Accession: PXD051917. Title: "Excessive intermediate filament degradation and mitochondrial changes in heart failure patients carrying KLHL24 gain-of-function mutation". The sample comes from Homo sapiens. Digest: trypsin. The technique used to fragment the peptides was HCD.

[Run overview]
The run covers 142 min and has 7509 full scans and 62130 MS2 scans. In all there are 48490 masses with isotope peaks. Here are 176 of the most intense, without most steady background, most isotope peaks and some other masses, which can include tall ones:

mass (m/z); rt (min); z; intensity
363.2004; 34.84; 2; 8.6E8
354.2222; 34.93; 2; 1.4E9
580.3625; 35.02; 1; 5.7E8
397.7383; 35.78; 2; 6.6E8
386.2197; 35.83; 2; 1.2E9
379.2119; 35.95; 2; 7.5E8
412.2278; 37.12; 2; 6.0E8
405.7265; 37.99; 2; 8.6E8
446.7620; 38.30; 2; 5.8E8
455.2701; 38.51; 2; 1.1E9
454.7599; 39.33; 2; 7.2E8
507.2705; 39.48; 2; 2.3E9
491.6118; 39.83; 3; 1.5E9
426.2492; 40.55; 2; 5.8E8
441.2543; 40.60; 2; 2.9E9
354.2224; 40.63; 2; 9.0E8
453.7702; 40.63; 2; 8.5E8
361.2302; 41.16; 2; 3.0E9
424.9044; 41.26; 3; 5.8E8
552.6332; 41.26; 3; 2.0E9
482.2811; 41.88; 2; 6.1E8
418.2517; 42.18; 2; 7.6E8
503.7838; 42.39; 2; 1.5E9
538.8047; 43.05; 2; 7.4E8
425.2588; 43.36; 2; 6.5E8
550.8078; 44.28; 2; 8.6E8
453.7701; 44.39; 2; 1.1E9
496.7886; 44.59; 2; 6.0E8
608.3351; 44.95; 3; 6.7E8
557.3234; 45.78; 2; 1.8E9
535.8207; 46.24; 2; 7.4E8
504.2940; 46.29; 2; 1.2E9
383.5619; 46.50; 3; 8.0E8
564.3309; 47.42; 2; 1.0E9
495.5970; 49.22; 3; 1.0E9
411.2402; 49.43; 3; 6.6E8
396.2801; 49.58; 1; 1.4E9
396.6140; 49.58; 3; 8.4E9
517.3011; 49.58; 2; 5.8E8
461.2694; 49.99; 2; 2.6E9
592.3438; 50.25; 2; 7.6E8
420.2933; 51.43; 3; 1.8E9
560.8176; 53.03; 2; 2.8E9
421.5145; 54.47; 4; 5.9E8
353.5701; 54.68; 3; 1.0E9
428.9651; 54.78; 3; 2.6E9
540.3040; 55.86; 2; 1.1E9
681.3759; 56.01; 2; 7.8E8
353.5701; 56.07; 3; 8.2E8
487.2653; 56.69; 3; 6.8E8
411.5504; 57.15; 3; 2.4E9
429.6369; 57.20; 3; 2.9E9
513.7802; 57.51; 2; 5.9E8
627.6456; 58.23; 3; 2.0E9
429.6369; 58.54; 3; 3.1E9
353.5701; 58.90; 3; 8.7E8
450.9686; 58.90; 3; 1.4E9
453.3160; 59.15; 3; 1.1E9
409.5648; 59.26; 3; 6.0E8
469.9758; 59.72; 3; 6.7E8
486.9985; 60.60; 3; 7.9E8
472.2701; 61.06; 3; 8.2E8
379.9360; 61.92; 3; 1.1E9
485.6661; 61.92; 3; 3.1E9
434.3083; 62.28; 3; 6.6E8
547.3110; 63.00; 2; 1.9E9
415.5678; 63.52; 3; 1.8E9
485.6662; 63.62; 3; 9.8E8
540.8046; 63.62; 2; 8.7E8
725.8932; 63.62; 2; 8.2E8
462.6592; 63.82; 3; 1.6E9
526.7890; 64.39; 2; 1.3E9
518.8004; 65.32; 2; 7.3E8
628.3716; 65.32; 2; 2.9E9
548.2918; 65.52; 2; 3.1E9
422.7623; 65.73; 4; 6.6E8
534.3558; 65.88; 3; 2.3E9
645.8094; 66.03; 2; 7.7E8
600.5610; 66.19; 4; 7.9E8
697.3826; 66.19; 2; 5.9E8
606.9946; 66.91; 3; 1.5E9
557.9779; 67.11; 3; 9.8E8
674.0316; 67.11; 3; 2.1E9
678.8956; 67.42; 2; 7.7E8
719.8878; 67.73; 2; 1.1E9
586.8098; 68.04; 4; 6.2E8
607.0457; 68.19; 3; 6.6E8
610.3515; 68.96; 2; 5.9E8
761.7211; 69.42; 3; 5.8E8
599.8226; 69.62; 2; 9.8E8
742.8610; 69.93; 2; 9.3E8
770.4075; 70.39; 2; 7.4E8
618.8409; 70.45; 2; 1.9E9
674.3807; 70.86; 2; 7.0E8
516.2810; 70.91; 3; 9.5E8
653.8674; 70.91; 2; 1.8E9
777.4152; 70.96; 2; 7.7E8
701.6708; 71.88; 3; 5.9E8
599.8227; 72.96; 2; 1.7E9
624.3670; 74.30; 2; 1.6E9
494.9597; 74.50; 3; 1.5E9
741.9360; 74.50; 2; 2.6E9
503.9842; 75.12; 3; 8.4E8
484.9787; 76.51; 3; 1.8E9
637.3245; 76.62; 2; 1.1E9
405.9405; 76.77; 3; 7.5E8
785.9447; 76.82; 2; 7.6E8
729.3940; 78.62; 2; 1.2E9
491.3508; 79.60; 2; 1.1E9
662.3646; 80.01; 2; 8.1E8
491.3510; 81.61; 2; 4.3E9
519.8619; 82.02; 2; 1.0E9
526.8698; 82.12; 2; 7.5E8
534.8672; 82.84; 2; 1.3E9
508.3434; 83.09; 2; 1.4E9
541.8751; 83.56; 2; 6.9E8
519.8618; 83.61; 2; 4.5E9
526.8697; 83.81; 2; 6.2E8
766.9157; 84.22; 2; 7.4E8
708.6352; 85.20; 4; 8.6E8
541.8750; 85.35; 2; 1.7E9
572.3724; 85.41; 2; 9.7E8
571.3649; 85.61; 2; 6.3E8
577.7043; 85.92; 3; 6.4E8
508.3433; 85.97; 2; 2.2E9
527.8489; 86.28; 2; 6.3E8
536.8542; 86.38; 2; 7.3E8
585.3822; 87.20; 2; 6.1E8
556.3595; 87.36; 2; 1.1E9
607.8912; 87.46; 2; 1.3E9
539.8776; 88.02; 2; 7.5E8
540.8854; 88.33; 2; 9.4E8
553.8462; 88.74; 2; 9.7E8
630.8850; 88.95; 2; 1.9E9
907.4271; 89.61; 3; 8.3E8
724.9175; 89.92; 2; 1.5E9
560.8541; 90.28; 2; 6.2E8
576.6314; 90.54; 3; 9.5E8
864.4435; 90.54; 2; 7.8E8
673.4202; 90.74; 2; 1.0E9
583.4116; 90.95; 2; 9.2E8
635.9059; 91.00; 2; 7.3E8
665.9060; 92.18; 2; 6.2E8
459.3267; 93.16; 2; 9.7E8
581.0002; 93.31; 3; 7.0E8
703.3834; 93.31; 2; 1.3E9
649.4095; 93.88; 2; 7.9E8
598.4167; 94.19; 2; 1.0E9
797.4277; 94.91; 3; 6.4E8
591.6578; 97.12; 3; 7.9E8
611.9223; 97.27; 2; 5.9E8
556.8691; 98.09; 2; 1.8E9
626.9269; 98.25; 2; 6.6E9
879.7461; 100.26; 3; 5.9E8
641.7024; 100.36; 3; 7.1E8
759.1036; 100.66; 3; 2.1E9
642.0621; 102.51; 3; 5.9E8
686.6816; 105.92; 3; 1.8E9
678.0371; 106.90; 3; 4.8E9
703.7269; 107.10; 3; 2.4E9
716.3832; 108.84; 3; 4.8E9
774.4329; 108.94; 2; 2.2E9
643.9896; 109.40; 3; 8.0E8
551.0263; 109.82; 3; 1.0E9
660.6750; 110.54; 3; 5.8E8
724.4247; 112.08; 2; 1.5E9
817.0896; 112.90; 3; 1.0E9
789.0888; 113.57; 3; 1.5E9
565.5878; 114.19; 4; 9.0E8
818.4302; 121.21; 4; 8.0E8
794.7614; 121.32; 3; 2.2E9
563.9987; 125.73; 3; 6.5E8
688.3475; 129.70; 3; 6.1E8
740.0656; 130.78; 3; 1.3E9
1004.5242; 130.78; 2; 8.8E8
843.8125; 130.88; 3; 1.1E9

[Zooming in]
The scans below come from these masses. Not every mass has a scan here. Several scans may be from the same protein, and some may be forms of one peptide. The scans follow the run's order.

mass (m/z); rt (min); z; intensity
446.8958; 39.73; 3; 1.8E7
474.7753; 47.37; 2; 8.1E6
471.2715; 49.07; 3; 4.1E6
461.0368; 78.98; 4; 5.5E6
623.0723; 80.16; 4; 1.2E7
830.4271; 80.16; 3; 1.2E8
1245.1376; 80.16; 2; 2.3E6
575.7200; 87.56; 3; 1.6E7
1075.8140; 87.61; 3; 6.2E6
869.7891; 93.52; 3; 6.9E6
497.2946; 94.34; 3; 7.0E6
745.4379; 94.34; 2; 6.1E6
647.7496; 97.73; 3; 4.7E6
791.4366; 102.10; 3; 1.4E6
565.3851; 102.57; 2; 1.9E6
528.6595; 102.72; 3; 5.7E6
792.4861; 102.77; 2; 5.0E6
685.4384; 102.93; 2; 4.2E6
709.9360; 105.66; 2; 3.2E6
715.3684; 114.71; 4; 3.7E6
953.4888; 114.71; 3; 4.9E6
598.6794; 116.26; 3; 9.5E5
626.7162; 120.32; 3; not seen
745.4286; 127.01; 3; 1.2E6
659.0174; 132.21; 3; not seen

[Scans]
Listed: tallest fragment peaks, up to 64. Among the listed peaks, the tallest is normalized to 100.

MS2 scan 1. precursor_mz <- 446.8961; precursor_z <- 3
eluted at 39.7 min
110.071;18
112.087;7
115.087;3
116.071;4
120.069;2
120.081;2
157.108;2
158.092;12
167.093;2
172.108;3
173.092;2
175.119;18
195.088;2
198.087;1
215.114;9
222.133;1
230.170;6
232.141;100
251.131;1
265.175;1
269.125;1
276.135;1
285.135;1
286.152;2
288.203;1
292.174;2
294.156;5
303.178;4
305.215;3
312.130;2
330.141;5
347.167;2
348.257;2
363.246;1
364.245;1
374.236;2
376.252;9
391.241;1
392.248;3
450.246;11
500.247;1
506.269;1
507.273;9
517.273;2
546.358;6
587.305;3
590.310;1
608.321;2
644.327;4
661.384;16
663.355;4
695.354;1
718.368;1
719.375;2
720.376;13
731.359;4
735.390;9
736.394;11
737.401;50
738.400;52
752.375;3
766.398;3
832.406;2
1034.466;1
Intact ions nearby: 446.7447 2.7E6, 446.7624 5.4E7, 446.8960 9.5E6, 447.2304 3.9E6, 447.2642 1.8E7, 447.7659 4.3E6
Candidates:
* [TMTpro]-SDTSGHFQR | 99%
Peak labels: imm(H) at 110.071; y(1) at 175.119; y(1)-17 at 158.092; y(3) at 450.246; b(2) at 507.273; imm(R-17) at 112.087; y(4)^2 at 294.156; y(5) at 644.327; y(6) at 731.359; y(2) at 303.178; cleaved tag at 305.215; b(5) at 752.375; y(4) at 587.305; b(1) at 392.248; y(7) at 832.406; imm(F) at 120.081; b(3) at 608.321; y(1)-18 at 157.108; y(2)-17 at 286.152; b(4) at 695.354; b(3)-18 at 590.310

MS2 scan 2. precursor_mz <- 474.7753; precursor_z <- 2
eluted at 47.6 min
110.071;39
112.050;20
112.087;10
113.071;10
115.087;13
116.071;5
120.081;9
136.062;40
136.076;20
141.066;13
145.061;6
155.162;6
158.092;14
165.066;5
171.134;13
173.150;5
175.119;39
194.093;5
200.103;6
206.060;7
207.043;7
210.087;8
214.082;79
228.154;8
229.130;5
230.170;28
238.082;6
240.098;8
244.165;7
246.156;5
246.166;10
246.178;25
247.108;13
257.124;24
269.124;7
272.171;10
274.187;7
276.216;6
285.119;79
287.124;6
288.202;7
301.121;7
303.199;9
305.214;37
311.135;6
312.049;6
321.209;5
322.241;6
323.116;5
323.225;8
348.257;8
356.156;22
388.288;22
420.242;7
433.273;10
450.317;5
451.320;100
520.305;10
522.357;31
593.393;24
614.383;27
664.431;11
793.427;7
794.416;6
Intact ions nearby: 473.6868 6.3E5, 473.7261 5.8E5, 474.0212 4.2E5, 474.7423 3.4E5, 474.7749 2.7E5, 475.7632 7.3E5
Candidates:
* [Acetyl]-GNAAAAK[TMTpro] | 98%
Peak labels: y(1) at 451.320; b(2) at 214.082; b(3) at 285.119; cleaved tag at 305.214; y(2) at 522.357; a(3) at 257.124; y(3) at 593.393; b(4) at 356.156; y(4) at 664.431

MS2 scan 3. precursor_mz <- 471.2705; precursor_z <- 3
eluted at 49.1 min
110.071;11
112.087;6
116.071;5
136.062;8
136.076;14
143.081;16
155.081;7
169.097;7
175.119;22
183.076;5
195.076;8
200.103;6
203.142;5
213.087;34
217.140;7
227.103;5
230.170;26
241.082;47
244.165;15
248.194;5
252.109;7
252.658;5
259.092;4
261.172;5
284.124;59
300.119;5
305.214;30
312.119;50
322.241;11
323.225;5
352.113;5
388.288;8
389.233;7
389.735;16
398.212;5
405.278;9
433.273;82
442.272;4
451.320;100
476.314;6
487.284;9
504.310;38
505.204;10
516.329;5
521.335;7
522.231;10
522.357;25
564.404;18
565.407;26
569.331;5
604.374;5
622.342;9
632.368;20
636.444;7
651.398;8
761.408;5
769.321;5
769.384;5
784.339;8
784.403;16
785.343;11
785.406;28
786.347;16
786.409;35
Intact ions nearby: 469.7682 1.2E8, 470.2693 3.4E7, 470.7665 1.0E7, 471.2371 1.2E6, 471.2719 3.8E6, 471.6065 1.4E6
Candidates:
* [TMTpro]-QAQEEAK[TMTpro] | 99%
Peak labels: y(1) at 451.320; b(1) at 433.273; b(2) at 504.310; cleaved tag at 305.214; y(2) at 522.357; b(3) at 632.368; a(1) at 405.278; b(2)-17 at 487.284; y(3) at 651.398; a(2) at 476.314; a(3) at 604.374; b(4) at 761.408

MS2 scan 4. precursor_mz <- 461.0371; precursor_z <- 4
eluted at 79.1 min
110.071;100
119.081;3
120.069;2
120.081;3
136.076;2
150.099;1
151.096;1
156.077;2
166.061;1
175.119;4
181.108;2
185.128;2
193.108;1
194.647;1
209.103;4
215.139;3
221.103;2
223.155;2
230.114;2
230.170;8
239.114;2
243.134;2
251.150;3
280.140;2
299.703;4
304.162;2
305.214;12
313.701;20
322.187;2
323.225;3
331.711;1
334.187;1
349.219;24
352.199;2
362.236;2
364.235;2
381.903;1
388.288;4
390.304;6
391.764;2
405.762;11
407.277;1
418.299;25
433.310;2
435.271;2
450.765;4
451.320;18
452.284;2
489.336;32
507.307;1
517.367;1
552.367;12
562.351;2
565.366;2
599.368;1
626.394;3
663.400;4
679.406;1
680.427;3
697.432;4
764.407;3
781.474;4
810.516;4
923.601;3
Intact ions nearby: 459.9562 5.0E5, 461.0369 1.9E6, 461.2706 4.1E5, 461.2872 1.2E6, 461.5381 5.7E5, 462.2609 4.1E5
Candidates:
* [TMTpro]-LAHALLHTQTK[TMTpro] | 99%
Peak labels: imm(H) at 110.071; b(2) at 489.336; b(1) at 418.299; b(4)^2 at 349.219; b(3)^2 at 313.701; y(1) at 451.320; cleaved tag at 305.214; y(2) at 552.367; b(5)^2 at 405.762; a(1) at 390.304; b(4) at 697.432; b(5) at 810.516; y(5)-18^2 at 450.765; y(3)-17 at 663.400; y(4) at 781.474; int. AH at 209.103; y(3) at 680.427; b(6) at 923.601; int. LH at 251.150; b(3) at 626.394; int. HT-18 at 221.103; int. HT at 239.114; int. HALL at 435.271; int. TQ at 230.114; int. LH-28 at 223.155; y(1)-18 at 433.310; int. AH-28 at 181.108; int. AHA at 280.140; int. AL at 185.128; int. LHT at 352.199; int. HAL at 322.187; int. LLH at 364.235; int. LHT-18 at 334.187; y(6)-18^2 at 507.307; y(8)-18^2 at 599.368; y(3)-18^2 at 331.711

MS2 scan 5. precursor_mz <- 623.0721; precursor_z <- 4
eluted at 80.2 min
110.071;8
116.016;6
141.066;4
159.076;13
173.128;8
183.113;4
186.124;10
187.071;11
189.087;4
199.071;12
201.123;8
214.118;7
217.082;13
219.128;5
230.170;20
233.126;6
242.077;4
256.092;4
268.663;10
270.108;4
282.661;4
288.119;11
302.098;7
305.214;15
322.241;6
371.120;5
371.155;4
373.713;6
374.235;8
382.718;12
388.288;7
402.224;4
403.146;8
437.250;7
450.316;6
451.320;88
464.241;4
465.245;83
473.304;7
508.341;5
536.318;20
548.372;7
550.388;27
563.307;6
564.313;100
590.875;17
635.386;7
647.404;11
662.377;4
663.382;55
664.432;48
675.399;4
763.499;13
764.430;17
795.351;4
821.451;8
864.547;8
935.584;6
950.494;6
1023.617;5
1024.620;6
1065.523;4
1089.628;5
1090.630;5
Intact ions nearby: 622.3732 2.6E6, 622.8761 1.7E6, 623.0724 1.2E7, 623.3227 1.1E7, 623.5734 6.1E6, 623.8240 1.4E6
Candidates:
* [TMTpro]-C[Carbamidomethyl]VVTGEDGSESEATVNVK[TMTpro] | 99%
Peak labels: b(2) at 564.313; y(1) at 451.320; b(1) at 465.245; b(3) at 663.382; y(3) at 664.432; y(2) at 550.388; a(2) at 536.318; b(4) at 764.430; cleaved tag at 305.214; int. SE at 217.082; int. TG at 159.076; y(4) at 763.499; int. SE-18 at 199.071; int. TGE at 288.119; int. GE at 187.071; y(3)-17 at 647.404; int. VN-28 at 186.124; b(5) at 821.451; y(5) at 864.547; int. VT at 201.123; int. TGED at 403.146; int. VT-28 at 173.128; int. VN at 214.118; a(1) at 437.250; a(3) at 635.386; int. GED at 302.098; b(6) at 950.494; y(6) at 935.584; int. TG-18 at 141.066; int. SE-28 at 189.087; int. VT-18 at 183.113; b(7) at 1065.523; int. TGE-18 at 270.108

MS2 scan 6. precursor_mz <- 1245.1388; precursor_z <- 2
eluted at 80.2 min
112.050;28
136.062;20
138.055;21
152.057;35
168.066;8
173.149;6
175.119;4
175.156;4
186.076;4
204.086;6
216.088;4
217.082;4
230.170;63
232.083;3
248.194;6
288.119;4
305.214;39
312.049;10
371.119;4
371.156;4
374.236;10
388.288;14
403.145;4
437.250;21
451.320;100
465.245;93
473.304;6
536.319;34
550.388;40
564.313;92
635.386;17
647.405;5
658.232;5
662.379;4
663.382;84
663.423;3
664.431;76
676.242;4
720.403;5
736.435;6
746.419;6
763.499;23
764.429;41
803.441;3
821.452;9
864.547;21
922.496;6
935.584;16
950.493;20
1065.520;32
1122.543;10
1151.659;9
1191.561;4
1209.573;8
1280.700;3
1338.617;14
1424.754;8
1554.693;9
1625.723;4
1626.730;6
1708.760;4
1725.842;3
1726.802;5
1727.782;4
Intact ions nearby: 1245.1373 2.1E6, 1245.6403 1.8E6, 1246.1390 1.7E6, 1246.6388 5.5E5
The same neutral mass as scan 5, at another charge and at about the same time. The peaks in common include that scan's b(6), b(7), y(1), y(2), y(3), y(4), y(5) and y(6).
Candidates:
* [TMTpro]-C[Carbamidomethyl]VVTGEDGSESEATVNVK[TMTpro] | 99%
Peak labels: y(1) at 451.320; b(1) at 465.245; b(2) at 564.313; b(3) at 663.382; y(3) at 664.431; b(4) at 764.429; y(2) at 550.388; cleaved tag at 305.214; a(2) at 536.319; b(7) at 1065.520; y(4) at 763.499; y(5) at 864.547; a(1) at 437.250; b(6) at 950.493; a(3) at 635.386; y(6) at 935.584; b(10) at 1338.617; b(8) at 1122.543; b(12) at 1554.693; y(8) at 1151.659; b(5) at 821.452; b(9) at 1209.573; y(11) at 1424.754; a(4) at 736.435; b(13)+i at 1626.730; b(4)-18 at 746.419; a(6) at 922.496; y(3)-17 at 647.405; b(14)-18 at 1708.760; int. SE at 217.082; b(13) at 1625.723; int. TGED at 403.145; int. TGE at 288.119; b(9)-18 at 1191.561; b(5)-18 at 803.441; y(14) at 1725.842; y(9) at 1280.700

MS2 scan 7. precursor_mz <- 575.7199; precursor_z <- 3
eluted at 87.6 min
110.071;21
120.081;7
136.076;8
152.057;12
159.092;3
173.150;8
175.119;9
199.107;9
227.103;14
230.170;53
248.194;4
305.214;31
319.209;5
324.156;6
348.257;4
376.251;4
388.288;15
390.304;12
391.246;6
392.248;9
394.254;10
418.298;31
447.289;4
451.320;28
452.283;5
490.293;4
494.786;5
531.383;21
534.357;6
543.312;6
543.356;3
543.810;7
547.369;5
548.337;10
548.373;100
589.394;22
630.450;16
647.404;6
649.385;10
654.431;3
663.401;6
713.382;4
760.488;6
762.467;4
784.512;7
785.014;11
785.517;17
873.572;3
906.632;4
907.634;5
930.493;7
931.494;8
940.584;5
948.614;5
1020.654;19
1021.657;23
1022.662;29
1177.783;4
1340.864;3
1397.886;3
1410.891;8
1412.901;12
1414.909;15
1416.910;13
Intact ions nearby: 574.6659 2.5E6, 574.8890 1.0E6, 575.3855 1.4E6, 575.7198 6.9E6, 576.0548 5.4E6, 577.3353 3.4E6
Candidates:
* [TMTpro]-LLVK[TMTpro]DPK[TMTpro] | 99%
Peak labels: y(2) at 548.373; cleaved tag at 305.214; b(1) at 418.298; y(1) at 451.320; b(5)^2 at 589.394; b(2) at 531.383; b(3) at 630.450; a(1) at 390.304; int. LVK[TMTpro]D at 760.488; int. VK[TMTpro]D at 647.404; y(3) at 663.401; b(5) at 1177.783; y(6)^2 at 654.431

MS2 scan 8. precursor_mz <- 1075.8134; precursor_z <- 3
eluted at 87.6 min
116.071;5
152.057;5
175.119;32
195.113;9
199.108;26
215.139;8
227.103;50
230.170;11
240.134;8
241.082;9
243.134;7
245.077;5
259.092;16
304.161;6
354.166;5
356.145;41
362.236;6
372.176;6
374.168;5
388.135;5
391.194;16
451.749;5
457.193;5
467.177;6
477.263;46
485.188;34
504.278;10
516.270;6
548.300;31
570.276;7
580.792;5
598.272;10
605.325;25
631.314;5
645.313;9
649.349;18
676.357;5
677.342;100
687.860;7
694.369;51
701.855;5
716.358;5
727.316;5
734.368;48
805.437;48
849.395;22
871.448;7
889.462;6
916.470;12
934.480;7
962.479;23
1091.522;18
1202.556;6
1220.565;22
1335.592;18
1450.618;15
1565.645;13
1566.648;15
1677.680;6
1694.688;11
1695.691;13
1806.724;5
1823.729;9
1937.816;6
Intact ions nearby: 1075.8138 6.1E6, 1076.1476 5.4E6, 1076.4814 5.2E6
Candidates:
* GDAEK[TMTpro]PEEELEEDDDEELDETLSER | 99%
Peak labels: y(6) at 734.368; b(5) at 805.437; int. PEE at 356.145; int. PEEE at 485.188; y(1) at 175.119; y(5) at 605.325; y(8) at 962.479; y(10) at 1220.565; y(7) at 849.395; y(9) at 1091.522; y(11) at 1335.592; y(3) at 391.194; y(12) at 1450.618; y(13)+i at 1566.648; y(14)+i at 1695.691; y(13) at 1565.645; y(14) at 1694.688; y(4) at 504.278; int. PEEEL at 598.272; b(9)^2 at 645.313; y(15) at 1823.729; y(10)-18 at 1202.556; int. EEL at 372.176; y(2) at 304.161; b(7)^2 at 516.270; y(6)-18 at 716.358; int. EEL-18 at 354.166; b(6)^2 at 451.749; int. PEEELE at 727.316; b(8)^2 at 580.792; int. EEE at 388.135; y(3)-17 at 374.168; b(10)^2 at 701.855

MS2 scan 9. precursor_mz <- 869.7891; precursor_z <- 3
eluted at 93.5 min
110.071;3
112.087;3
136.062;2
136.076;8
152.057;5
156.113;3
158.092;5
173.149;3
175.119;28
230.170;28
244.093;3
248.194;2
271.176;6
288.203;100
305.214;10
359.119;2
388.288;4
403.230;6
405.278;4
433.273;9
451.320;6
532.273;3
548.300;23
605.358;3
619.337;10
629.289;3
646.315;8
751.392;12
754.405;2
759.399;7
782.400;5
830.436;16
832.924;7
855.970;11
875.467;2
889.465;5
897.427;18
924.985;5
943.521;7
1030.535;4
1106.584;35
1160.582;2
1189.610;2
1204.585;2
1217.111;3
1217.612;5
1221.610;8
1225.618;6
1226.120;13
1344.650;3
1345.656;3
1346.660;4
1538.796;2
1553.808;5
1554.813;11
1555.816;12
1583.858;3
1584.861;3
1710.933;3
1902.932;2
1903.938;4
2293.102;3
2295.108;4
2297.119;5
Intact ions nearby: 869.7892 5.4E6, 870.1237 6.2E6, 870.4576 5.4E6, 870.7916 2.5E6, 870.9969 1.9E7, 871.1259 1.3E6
Candidates:
* [TMTpro]-QDAYDGK[TMTpro]DYIALNEDLR | 99%
Peak labels: y(2) at 288.203; y(9) at 1106.584; y(1) at 175.119; b(2) at 548.300; b(5) at 897.427; y(7) at 830.436; b(8)^2 at 751.392; y(12)^2 at 855.970; cleaved tag at 305.214; b(3) at 619.337; b(1) at 433.273; imm(Y) at 136.076; y(10) at 1221.610; y(5) at 646.315; y(6) at 759.399; y(8) at 943.521; b(9)^2 at 832.924; y(2)-17 at 271.176; y(3) at 403.230; y(1)-17 at 158.092; b(4) at 782.400; b(11)^2 at 924.985; b(10)^2 at 889.465; y(15)^2 at 1030.535; a(1) at 405.278; y(12) at 1710.933; y(5)-17 at 629.289; int. DGK[TMTpro] at 605.358; int. NE at 244.093; y(4) at 532.273; imm(R-17) at 112.087; y(10)-17 at 1204.585; b(15)^2 at 1160.582; int. NED at 359.119; a(4) at 754.405

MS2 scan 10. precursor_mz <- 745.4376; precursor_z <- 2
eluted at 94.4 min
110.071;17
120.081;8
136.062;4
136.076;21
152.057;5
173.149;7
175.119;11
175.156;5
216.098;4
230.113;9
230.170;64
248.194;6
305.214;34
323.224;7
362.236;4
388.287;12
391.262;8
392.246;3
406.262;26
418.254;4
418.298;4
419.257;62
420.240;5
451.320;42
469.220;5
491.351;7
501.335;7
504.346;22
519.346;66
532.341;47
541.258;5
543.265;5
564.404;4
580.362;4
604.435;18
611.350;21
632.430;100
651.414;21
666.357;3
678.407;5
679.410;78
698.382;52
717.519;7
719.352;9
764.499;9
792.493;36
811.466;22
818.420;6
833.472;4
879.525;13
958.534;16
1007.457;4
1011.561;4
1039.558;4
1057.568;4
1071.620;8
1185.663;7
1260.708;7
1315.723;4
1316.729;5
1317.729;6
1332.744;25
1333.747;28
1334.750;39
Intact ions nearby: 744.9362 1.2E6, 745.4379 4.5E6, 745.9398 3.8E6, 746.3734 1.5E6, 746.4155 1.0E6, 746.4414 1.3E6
Candidates:
* [TMTpro]-NLFISC[Carbamidomethyl]K[TMTpro] | 99%
Peak labels: b(3) at 679.410; b(1) at 419.257; y(3) at 698.382; b(2) at 532.341; y(1) at 451.320; b(4) at 792.493; cleaved tag at 305.214; y(4) at 811.466; a(2) at 504.346; a(3) at 651.414; y(2) at 611.350; y(5) at 958.534; b(5) at 879.525; a(4) at 764.499; imm(F) at 120.081; a(1) at 391.262; y(6) at 1071.620; a(6) at 1011.561; b(6) at 1039.558

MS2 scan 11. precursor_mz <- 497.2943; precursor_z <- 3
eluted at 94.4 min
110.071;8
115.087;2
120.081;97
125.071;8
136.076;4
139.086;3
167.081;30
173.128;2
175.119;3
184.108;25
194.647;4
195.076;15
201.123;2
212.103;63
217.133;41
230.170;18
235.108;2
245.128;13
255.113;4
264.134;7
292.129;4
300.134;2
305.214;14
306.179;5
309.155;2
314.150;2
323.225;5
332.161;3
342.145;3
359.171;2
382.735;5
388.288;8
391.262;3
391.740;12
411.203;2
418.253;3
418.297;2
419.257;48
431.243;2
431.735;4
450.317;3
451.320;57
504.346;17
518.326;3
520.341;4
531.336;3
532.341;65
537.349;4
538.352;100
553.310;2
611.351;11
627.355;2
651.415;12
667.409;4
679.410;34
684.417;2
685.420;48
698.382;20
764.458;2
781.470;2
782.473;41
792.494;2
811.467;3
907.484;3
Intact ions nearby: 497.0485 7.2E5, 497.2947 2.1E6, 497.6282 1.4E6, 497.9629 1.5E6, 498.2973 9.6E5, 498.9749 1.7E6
The same neutral mass as scan 10, in a different charge state and at about the same time. Shared peaks include scan 10's b(1), b(2), b(3), b(4), y(1), y(2), y(3) and y(4).
Candidates:
* [TMTpro]-NLFISC[Carbamidomethyl]K[TMTpro] | 99%
Peak labels: imm(F) at 120.081; b(2) at 532.341; y(1) at 451.320; b(1) at 419.257; b(3) at 679.410; y(3) at 698.382; a(2) at 504.346; cleaved tag at 305.214; a(3) at 651.415; y(2) at 611.351; y(2)^2 at 306.179; a(1) at 391.262; y(4) at 811.467; int. IS-28 at 173.128; int. IS at 201.123; b(4) at 792.494

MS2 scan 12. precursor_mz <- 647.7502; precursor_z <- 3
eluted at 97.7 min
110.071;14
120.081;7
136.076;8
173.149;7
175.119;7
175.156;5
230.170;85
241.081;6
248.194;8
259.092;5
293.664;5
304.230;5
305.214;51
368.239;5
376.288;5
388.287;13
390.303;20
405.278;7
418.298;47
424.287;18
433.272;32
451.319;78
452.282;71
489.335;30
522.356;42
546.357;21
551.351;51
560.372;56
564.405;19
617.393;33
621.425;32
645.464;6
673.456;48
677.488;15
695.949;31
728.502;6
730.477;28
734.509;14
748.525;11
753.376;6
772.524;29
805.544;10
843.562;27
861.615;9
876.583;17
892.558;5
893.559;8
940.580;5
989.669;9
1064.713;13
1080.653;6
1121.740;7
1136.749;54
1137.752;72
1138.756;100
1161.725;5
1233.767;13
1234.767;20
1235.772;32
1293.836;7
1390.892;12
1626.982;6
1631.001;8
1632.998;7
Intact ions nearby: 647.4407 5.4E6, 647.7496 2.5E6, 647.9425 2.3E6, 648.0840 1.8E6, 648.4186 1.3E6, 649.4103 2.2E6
Candidates:
* [TMTpro]-FVPPALEK[TMTpro]K[TMTpro] | 99%
Peak labels: y(1) at 451.319; b(1) at 452.282; cleaved tag at 305.214; b(2) at 551.351; y(7)^2 at 695.949; a(1) at 424.287; y(7) at 1390.892; imm(F) at 120.081; y(6) at 1293.836

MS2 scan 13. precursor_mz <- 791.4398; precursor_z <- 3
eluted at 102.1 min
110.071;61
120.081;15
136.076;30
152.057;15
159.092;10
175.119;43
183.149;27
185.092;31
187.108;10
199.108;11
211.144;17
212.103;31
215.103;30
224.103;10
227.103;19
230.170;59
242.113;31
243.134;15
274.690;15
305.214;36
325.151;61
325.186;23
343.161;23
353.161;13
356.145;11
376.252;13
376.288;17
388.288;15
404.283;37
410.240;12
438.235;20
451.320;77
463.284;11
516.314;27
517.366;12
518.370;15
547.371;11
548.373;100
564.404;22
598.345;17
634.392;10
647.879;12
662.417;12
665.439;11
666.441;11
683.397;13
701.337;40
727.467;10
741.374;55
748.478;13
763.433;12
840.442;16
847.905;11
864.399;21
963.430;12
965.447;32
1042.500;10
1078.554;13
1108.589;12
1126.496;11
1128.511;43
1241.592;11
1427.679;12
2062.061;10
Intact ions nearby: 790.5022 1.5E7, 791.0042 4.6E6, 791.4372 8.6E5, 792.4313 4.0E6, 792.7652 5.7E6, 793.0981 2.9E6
Candidates:
* [TMTpro]-K[TMTpro]AEEEVAAAYADELVR | 90%
Peak labels: y(1) at 175.119; cleaved tag at 305.214; imm(Y) at 136.076; y(4) at 516.314; b(5)^2 at 598.345; b(7)^2 at 683.397; y(10) at 1078.554; b(6)^2 at 647.879

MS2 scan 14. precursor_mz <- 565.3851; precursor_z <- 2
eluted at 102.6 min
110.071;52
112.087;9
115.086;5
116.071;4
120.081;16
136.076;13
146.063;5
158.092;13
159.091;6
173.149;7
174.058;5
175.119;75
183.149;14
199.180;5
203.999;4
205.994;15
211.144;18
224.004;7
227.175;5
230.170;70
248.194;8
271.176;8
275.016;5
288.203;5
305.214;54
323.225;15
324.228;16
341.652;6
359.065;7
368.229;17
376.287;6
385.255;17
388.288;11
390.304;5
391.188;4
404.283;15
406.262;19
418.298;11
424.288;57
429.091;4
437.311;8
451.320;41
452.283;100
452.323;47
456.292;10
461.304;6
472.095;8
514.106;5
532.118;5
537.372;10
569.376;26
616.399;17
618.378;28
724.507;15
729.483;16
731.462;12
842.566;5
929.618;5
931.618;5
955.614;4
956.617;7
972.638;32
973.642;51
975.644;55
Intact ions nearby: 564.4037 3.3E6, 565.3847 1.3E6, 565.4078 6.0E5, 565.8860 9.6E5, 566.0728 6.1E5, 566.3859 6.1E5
Candidates:
* [TMTpro]-TPILLIR | 90%
Peak labels: y(1) at 175.119; cleaved tag at 305.214; b(1) at 406.262; b(3) at 616.399; b(4) at 729.483; y(6) at 724.507; y(1)-17 at 158.092; imm(R-17) at 112.087; y(2)-17 at 271.176; b(5) at 842.566; y(2) at 288.203

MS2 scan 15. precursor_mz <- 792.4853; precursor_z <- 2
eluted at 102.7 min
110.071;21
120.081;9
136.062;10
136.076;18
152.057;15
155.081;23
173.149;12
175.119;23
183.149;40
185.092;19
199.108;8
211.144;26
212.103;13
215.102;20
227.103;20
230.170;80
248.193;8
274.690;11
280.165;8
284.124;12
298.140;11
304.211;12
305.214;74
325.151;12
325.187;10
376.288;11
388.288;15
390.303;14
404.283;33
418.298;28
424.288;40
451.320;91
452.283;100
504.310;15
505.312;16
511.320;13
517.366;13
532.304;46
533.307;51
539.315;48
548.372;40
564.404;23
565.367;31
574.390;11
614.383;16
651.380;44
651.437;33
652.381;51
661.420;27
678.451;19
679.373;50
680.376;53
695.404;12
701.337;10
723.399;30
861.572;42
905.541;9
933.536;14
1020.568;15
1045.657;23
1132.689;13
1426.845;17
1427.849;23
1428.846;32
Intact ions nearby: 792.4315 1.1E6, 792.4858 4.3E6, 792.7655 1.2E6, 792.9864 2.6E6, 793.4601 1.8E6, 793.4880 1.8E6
Candidates:
* [TMTpro]-FSPSPLSIK[TMTpro] | 99%
Peak labels: b(1) at 452.283; y(1) at 451.320; cleaved tag at 305.214; b(2) at 539.315; y(5) at 861.572; a(1) at 424.288; y(3) at 651.437; b(4) at 723.399; y(7) at 1045.657; y(2) at 564.404; b(7) at 1020.568; b(6) at 933.536; y(8) at 1132.689; a(2) at 511.320; a(4) at 695.404; imm(F) at 120.081; a(6) at 905.541

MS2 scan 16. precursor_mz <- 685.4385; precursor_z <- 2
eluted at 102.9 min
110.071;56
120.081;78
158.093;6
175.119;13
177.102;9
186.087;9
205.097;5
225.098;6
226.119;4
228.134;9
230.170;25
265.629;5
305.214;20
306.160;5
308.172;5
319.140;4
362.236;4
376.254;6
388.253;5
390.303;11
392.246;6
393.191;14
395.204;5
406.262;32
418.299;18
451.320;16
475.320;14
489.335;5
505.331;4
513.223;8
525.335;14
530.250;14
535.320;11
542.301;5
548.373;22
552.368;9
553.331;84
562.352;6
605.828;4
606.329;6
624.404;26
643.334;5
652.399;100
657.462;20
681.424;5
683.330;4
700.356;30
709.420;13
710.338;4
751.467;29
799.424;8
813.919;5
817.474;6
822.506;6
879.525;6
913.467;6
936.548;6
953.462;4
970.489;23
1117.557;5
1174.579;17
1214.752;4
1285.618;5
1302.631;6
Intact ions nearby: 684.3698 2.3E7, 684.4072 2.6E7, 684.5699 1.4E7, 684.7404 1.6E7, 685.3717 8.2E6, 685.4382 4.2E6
Candidates:
* [TMTpro]-SLGFLPK[TMTpro] | 80%
* [TMTpro]-SLGFIPK[TMTpro] | 15%
Leucine and isoleucine cannot be told apart here.
Peak labels for the leading candidate: imm(F) at 120.081; y(2) at 548.373; cleaved tag at 305.214; y(1) at 451.320; b(4) at 709.420; b(5) at 822.506; b(1) at 392.246; b(3) at 562.352; a(4) at 681.424; b(2) at 505.331

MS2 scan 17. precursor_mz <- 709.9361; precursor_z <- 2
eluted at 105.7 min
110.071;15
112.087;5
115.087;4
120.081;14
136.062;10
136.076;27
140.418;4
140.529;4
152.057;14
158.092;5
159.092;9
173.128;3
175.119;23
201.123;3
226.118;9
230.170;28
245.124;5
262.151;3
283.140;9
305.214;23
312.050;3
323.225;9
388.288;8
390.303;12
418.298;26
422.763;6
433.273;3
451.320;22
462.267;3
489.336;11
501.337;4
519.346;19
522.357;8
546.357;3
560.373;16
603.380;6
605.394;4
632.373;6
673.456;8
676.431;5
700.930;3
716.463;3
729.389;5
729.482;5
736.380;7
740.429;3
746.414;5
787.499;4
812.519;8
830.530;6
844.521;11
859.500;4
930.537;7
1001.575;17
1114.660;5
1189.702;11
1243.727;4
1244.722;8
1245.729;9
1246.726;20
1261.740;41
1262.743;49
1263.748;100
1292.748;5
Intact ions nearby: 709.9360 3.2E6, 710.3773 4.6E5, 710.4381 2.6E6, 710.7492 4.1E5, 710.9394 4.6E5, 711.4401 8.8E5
Candidates:
* [TMTpro]-LAALNGLSLSR | 99%
Peak labels: b(1) at 418.298; y(1) at 175.119; cleaved tag at 305.214; y(10) at 1001.575; b(3) at 560.373; a(1) at 390.303; b(2) at 489.336; b(6) at 844.521; b(4) at 673.456; y(9) at 930.537; y(6) at 632.373; y(1)-17 at 158.092; y(7) at 746.414; y(2)-17 at 245.124; y(7)-17 at 729.389; imm(R-17) at 112.087; b(5) at 787.499; y(8) at 859.500; y(2) at 262.151; precursor-18^2 at 700.930; y(4) at 462.267

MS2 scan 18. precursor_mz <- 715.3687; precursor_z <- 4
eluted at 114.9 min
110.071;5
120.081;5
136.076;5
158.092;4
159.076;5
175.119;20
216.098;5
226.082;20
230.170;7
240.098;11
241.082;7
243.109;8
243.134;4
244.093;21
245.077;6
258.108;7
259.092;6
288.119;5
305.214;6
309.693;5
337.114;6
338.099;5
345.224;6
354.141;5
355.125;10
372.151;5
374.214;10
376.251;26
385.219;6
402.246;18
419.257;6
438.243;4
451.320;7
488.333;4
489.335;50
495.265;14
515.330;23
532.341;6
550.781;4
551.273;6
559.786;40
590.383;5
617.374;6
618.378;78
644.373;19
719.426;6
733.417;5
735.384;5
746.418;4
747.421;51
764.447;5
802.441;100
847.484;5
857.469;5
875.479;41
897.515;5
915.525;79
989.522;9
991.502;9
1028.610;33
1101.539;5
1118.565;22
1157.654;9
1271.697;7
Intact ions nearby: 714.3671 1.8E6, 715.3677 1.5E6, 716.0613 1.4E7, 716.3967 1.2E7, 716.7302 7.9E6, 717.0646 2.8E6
Candidates:
* [TMTpro]-NLSNEEMIQAADELEEMK[TMTpro]R | 90%
Peak labels: y(1) at 175.119; b(6) at 991.502; b(1) at 419.257; cleaved tag at 305.214; b(2) at 532.341; b(4) at 733.417; y(1)-17 at 158.092
Probably mixed in: [TMTpro]-ALEEQNELLSAELGGLR/3 at m/z 716.06, with y(3) at 345.224; y(4) at 402.246; b(2) at 489.335; y(5) at 515.330; b(3) at 618.378; y(6) at 644.373; b(4) at 747.421; y(8) at 802.441; b(5) at 875.479; y(9) at 915.525; b(6) at 989.522; y(10) at 1028.610; b(7) at 1118.565; y(11) at 1157.654; y(12) at 1271.697

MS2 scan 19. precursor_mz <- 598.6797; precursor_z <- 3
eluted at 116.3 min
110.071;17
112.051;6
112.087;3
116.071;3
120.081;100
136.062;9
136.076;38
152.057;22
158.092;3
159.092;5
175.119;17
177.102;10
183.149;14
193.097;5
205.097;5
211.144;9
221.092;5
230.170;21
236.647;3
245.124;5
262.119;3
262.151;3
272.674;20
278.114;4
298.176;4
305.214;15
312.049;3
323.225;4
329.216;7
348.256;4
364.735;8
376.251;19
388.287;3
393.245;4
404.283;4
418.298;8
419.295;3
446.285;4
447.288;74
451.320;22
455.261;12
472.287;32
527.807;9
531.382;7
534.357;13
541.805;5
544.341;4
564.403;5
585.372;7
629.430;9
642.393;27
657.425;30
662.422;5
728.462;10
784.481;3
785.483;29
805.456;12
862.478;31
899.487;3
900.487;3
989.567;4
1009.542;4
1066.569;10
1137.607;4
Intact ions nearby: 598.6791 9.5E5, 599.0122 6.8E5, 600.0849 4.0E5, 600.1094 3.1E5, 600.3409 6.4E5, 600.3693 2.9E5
Candidates:
* [TMTpro]-AAPLAGFGYGLPISR | 99%
Peak labels: imm(F) at 120.081; b(2) at 447.288; imm(Y) at 136.076; y(4) at 472.287; y(8) at 862.478; b(4) at 657.425; b(6) at 785.483; y(6) at 642.393; b(1) at 376.251; y(1) at 175.119; cleaved tag at 305.214; int. PL-28 at 183.149; y(7) at 805.456; y(4)-17 at 455.261; int. GF-28 at 177.102; y(10) at 1066.569; b(5) at 728.462; a(4) at 629.430; int. PL at 211.144; y(5) at 585.372; int. GY-28 at 193.097; int. GF at 205.097; int. GY at 221.092; y(2)-17 at 245.124; b(8) at 989.567; int. GYG at 278.114; y(9) at 1009.542; b(3) at 544.341; y(11) at 1137.607; int. PIS at 298.176; a(1) at 348.256; imm(R-17) at 112.087; a(2) at 419.295; y(2) at 262.151; y(1)-17 at 158.092; int. GFG at 262.119; y(4)^2 at 236.647

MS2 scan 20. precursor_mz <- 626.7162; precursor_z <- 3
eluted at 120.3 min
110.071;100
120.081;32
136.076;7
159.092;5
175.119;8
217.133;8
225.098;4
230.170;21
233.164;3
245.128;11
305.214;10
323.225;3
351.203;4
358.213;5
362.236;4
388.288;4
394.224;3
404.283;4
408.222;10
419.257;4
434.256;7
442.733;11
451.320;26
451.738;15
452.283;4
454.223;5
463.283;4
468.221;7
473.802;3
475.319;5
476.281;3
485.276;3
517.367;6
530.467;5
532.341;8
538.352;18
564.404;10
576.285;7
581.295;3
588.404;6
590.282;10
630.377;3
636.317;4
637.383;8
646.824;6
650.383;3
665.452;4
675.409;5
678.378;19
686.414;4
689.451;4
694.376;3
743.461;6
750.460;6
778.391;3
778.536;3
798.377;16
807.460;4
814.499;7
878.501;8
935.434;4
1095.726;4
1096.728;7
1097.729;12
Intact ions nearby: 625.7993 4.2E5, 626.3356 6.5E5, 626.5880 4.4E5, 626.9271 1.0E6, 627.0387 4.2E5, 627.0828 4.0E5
Candidates:
* [TMTpro]-EPFHSILSVLK[TMTpro] | 99%
Peak labels: imm(H) at 110.071; imm(F) at 120.081; y(1) at 451.320; b(3) at 678.378; b(5)^2 at 451.738; int. PF at 245.128; b(5)-18^2 at 442.733; cleaved tag at 305.214; y(2) at 564.404; b(4)^2 at 408.222; int. PF-28 at 217.133; b(1) at 434.256; int. HS at 225.098; a(3) at 650.383

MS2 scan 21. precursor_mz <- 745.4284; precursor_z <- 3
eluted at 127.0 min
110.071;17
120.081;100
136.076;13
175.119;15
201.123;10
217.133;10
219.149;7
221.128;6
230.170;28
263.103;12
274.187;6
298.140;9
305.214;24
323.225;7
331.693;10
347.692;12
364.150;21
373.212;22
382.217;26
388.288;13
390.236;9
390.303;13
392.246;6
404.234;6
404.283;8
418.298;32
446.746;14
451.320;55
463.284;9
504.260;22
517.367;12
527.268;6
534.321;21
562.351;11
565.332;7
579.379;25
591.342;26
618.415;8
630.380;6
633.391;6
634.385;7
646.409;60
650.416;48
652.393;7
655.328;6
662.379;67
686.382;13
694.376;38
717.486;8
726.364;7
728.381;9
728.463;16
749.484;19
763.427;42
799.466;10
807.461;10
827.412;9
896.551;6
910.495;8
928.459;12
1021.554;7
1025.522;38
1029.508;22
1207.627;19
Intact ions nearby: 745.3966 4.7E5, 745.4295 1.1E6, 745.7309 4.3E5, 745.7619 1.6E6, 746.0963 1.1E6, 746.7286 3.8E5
Candidates:
* [TMTpro]-SAAGATFDLSLFVAQK[TMTpro] | 99%
Peak labels: imm(F) at 120.081; b(5) at 662.379; y(1) at 451.320; y(3) at 650.416; b(6) at 763.427; b(8) at 1025.522; b(4) at 591.342; y(2) at 579.379; cleaved tag at 305.214; b(3) at 534.321; int. TFD at 364.150; b(10)-18 at 1207.627; y(4) at 749.484; int. FD at 263.103; y(2)-17 at 562.351; int. LS at 201.123; b(2) at 463.284; b(7) at 910.495; a(5) at 634.385; y(3)-17 at 633.391; y(5) at 896.551; b(1) at 392.246

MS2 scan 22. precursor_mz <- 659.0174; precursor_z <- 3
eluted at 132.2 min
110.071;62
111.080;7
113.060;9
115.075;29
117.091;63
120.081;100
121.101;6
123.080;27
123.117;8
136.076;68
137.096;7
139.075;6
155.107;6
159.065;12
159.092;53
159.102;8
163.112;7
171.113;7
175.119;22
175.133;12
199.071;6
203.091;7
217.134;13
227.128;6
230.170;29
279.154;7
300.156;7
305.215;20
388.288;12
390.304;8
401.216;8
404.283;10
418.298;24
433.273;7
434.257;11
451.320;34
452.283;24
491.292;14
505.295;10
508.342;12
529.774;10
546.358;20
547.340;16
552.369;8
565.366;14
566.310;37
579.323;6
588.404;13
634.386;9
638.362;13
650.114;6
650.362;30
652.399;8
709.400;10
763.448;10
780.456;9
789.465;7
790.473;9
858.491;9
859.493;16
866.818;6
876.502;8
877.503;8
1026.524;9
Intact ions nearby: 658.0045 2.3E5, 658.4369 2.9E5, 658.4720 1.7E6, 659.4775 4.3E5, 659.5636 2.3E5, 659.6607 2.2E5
Candidates:
* [TMTpro]-WFATTDWIAIYQR | 99%
Peak labels: imm(F) at 120.081; imm(Y) at 136.076; imm(W) at 159.092; y(5) at 650.362; y(1) at 175.119; cleaved tag at 305.215; b(1) at 491.292; b(2) at 638.362; y(6) at 763.448; b(3) at 709.400; b(6) at 1026.524; y(4) at 579.323

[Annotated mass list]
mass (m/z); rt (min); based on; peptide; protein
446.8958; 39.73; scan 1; [TMTpro]-SDTSGHFQR; ANXA11
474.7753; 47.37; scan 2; [Acetyl]-GNAAAAK[TMTpro]; PRKACA
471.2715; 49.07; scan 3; [TMTpro]-QAQEEAK[TMTpro]; DAPK3
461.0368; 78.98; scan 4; [TMTpro]-LAHALLHTQTK[TMTpro]; RAB3GAP2
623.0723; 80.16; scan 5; [TMTpro]-C[Carbamidomethyl]VVTGEDGSESEATVNVK[TMTpro]; NCAM1
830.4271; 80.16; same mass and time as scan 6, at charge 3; [TMTpro]-C[Carbamidomethyl]VVTGEDGSESEATVNVK[TMTpro]; NCAM1
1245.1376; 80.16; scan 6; [TMTpro]-C[Carbamidomethyl]VVTGEDGSESEATVNVK[TMTpro]; NCAM1
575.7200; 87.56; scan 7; [TMTpro]-LLVK[TMTpro]DPK[TMTpro]; DAPK3 (or a close relative)
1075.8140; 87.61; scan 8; GDAEK[TMTpro]PEEELEEDDDEELDETLSER; TOMM22
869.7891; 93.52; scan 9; [TMTpro]-QDAYDGK[TMTpro]DYIALNEDLR; HLA-A
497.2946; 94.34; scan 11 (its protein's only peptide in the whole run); [TMTpro]-NLFISC[Carbamidomethyl]K[TMTpro]; TMPO (rests on one peptide)
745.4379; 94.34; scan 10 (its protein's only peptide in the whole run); [TMTpro]-NLFISC[Carbamidomethyl]K[TMTpro]; TMPO (rests on one peptide)
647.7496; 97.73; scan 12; [TMTpro]-FVPPALEK[TMTpro]K[TMTpro]; NAXE
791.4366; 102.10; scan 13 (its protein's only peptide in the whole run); [TMTpro]-K[TMTpro]AEEEVAAAYADELVR; RNF216 (rests on one peptide)
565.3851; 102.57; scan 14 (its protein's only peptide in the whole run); [TMTpro]-TPILLIR; LOX (rests on one peptide)
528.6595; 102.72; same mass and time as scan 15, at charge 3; [TMTpro]-FSPSPLSIK[TMTpro]; PDK3
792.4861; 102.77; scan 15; [TMTpro]-FSPSPLSIK[TMTpro]; PDK3
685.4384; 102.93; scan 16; [TMTpro]-SLGFLPK[TMTpro] (I or L uncertain); GTF3C1 (or a close relative)
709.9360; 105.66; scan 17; [TMTpro]-LAALNGLSLSR; PTPN21
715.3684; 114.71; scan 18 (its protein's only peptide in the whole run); [TMTpro]-NLSNEEMIQAADELEEMK[TMTpro]R; TCEAL1 (rests on one peptide)
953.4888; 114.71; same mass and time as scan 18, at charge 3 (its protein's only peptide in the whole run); [TMTpro]-NLSNEEMIQAADELEEMK[TMTpro]R; TCEAL1 (rests on one peptide)
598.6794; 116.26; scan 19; [TMTpro]-AAPLAGFGYGLPISR; PDK3
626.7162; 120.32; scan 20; [TMTpro]-EPFHSILSVLK[TMTpro]; NAXE
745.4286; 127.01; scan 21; [TMTpro]-SAAGATFDLSLFVAQK[TMTpro]; TOMM22
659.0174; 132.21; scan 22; [TMTpro]-WFATTDWIAIYQR; PRKACA (or a close relative)

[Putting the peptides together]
- Scans 2 and 22: 2 peptides of cAMP-dependent protein kinase catalytic subunit alpha (PRKACA, P17612). These scans cover residues 2-8 and 297-309 of its 351 residues. 1 of the peptides could also come from a close relative.
- Scans 3 and 7: 2 peptides of Death-associated protein kinase 3 (DAPK3, O43293). These scans cover residues 255-261 and 394-400 of its 454 residues. 1 of the peptides could also come from a close relative.
- Scans 8 and 21: 2 peptides of Mitochondrial import receptor subunit TOM22 homolog (TOMM22, Q9NS69). These scans cover residues 23-47 and 61-76 of its 142 residues.
- Scans 12 and 20: 2 peptides of NAD(P)H-hydrate epimerase (NAXE, Q8NCW5). These scans cover residues 198-208 and 262-270 of its 288 residues.
- Scans 15 and 19: 2 peptides of [Pyruvate dehydrogenase (acetyl-transferring)] kinase isozyme 3, mitochondrial (PDK3, Q15120). These scans cover residues 22-30 and 318-332 of its 406 residues.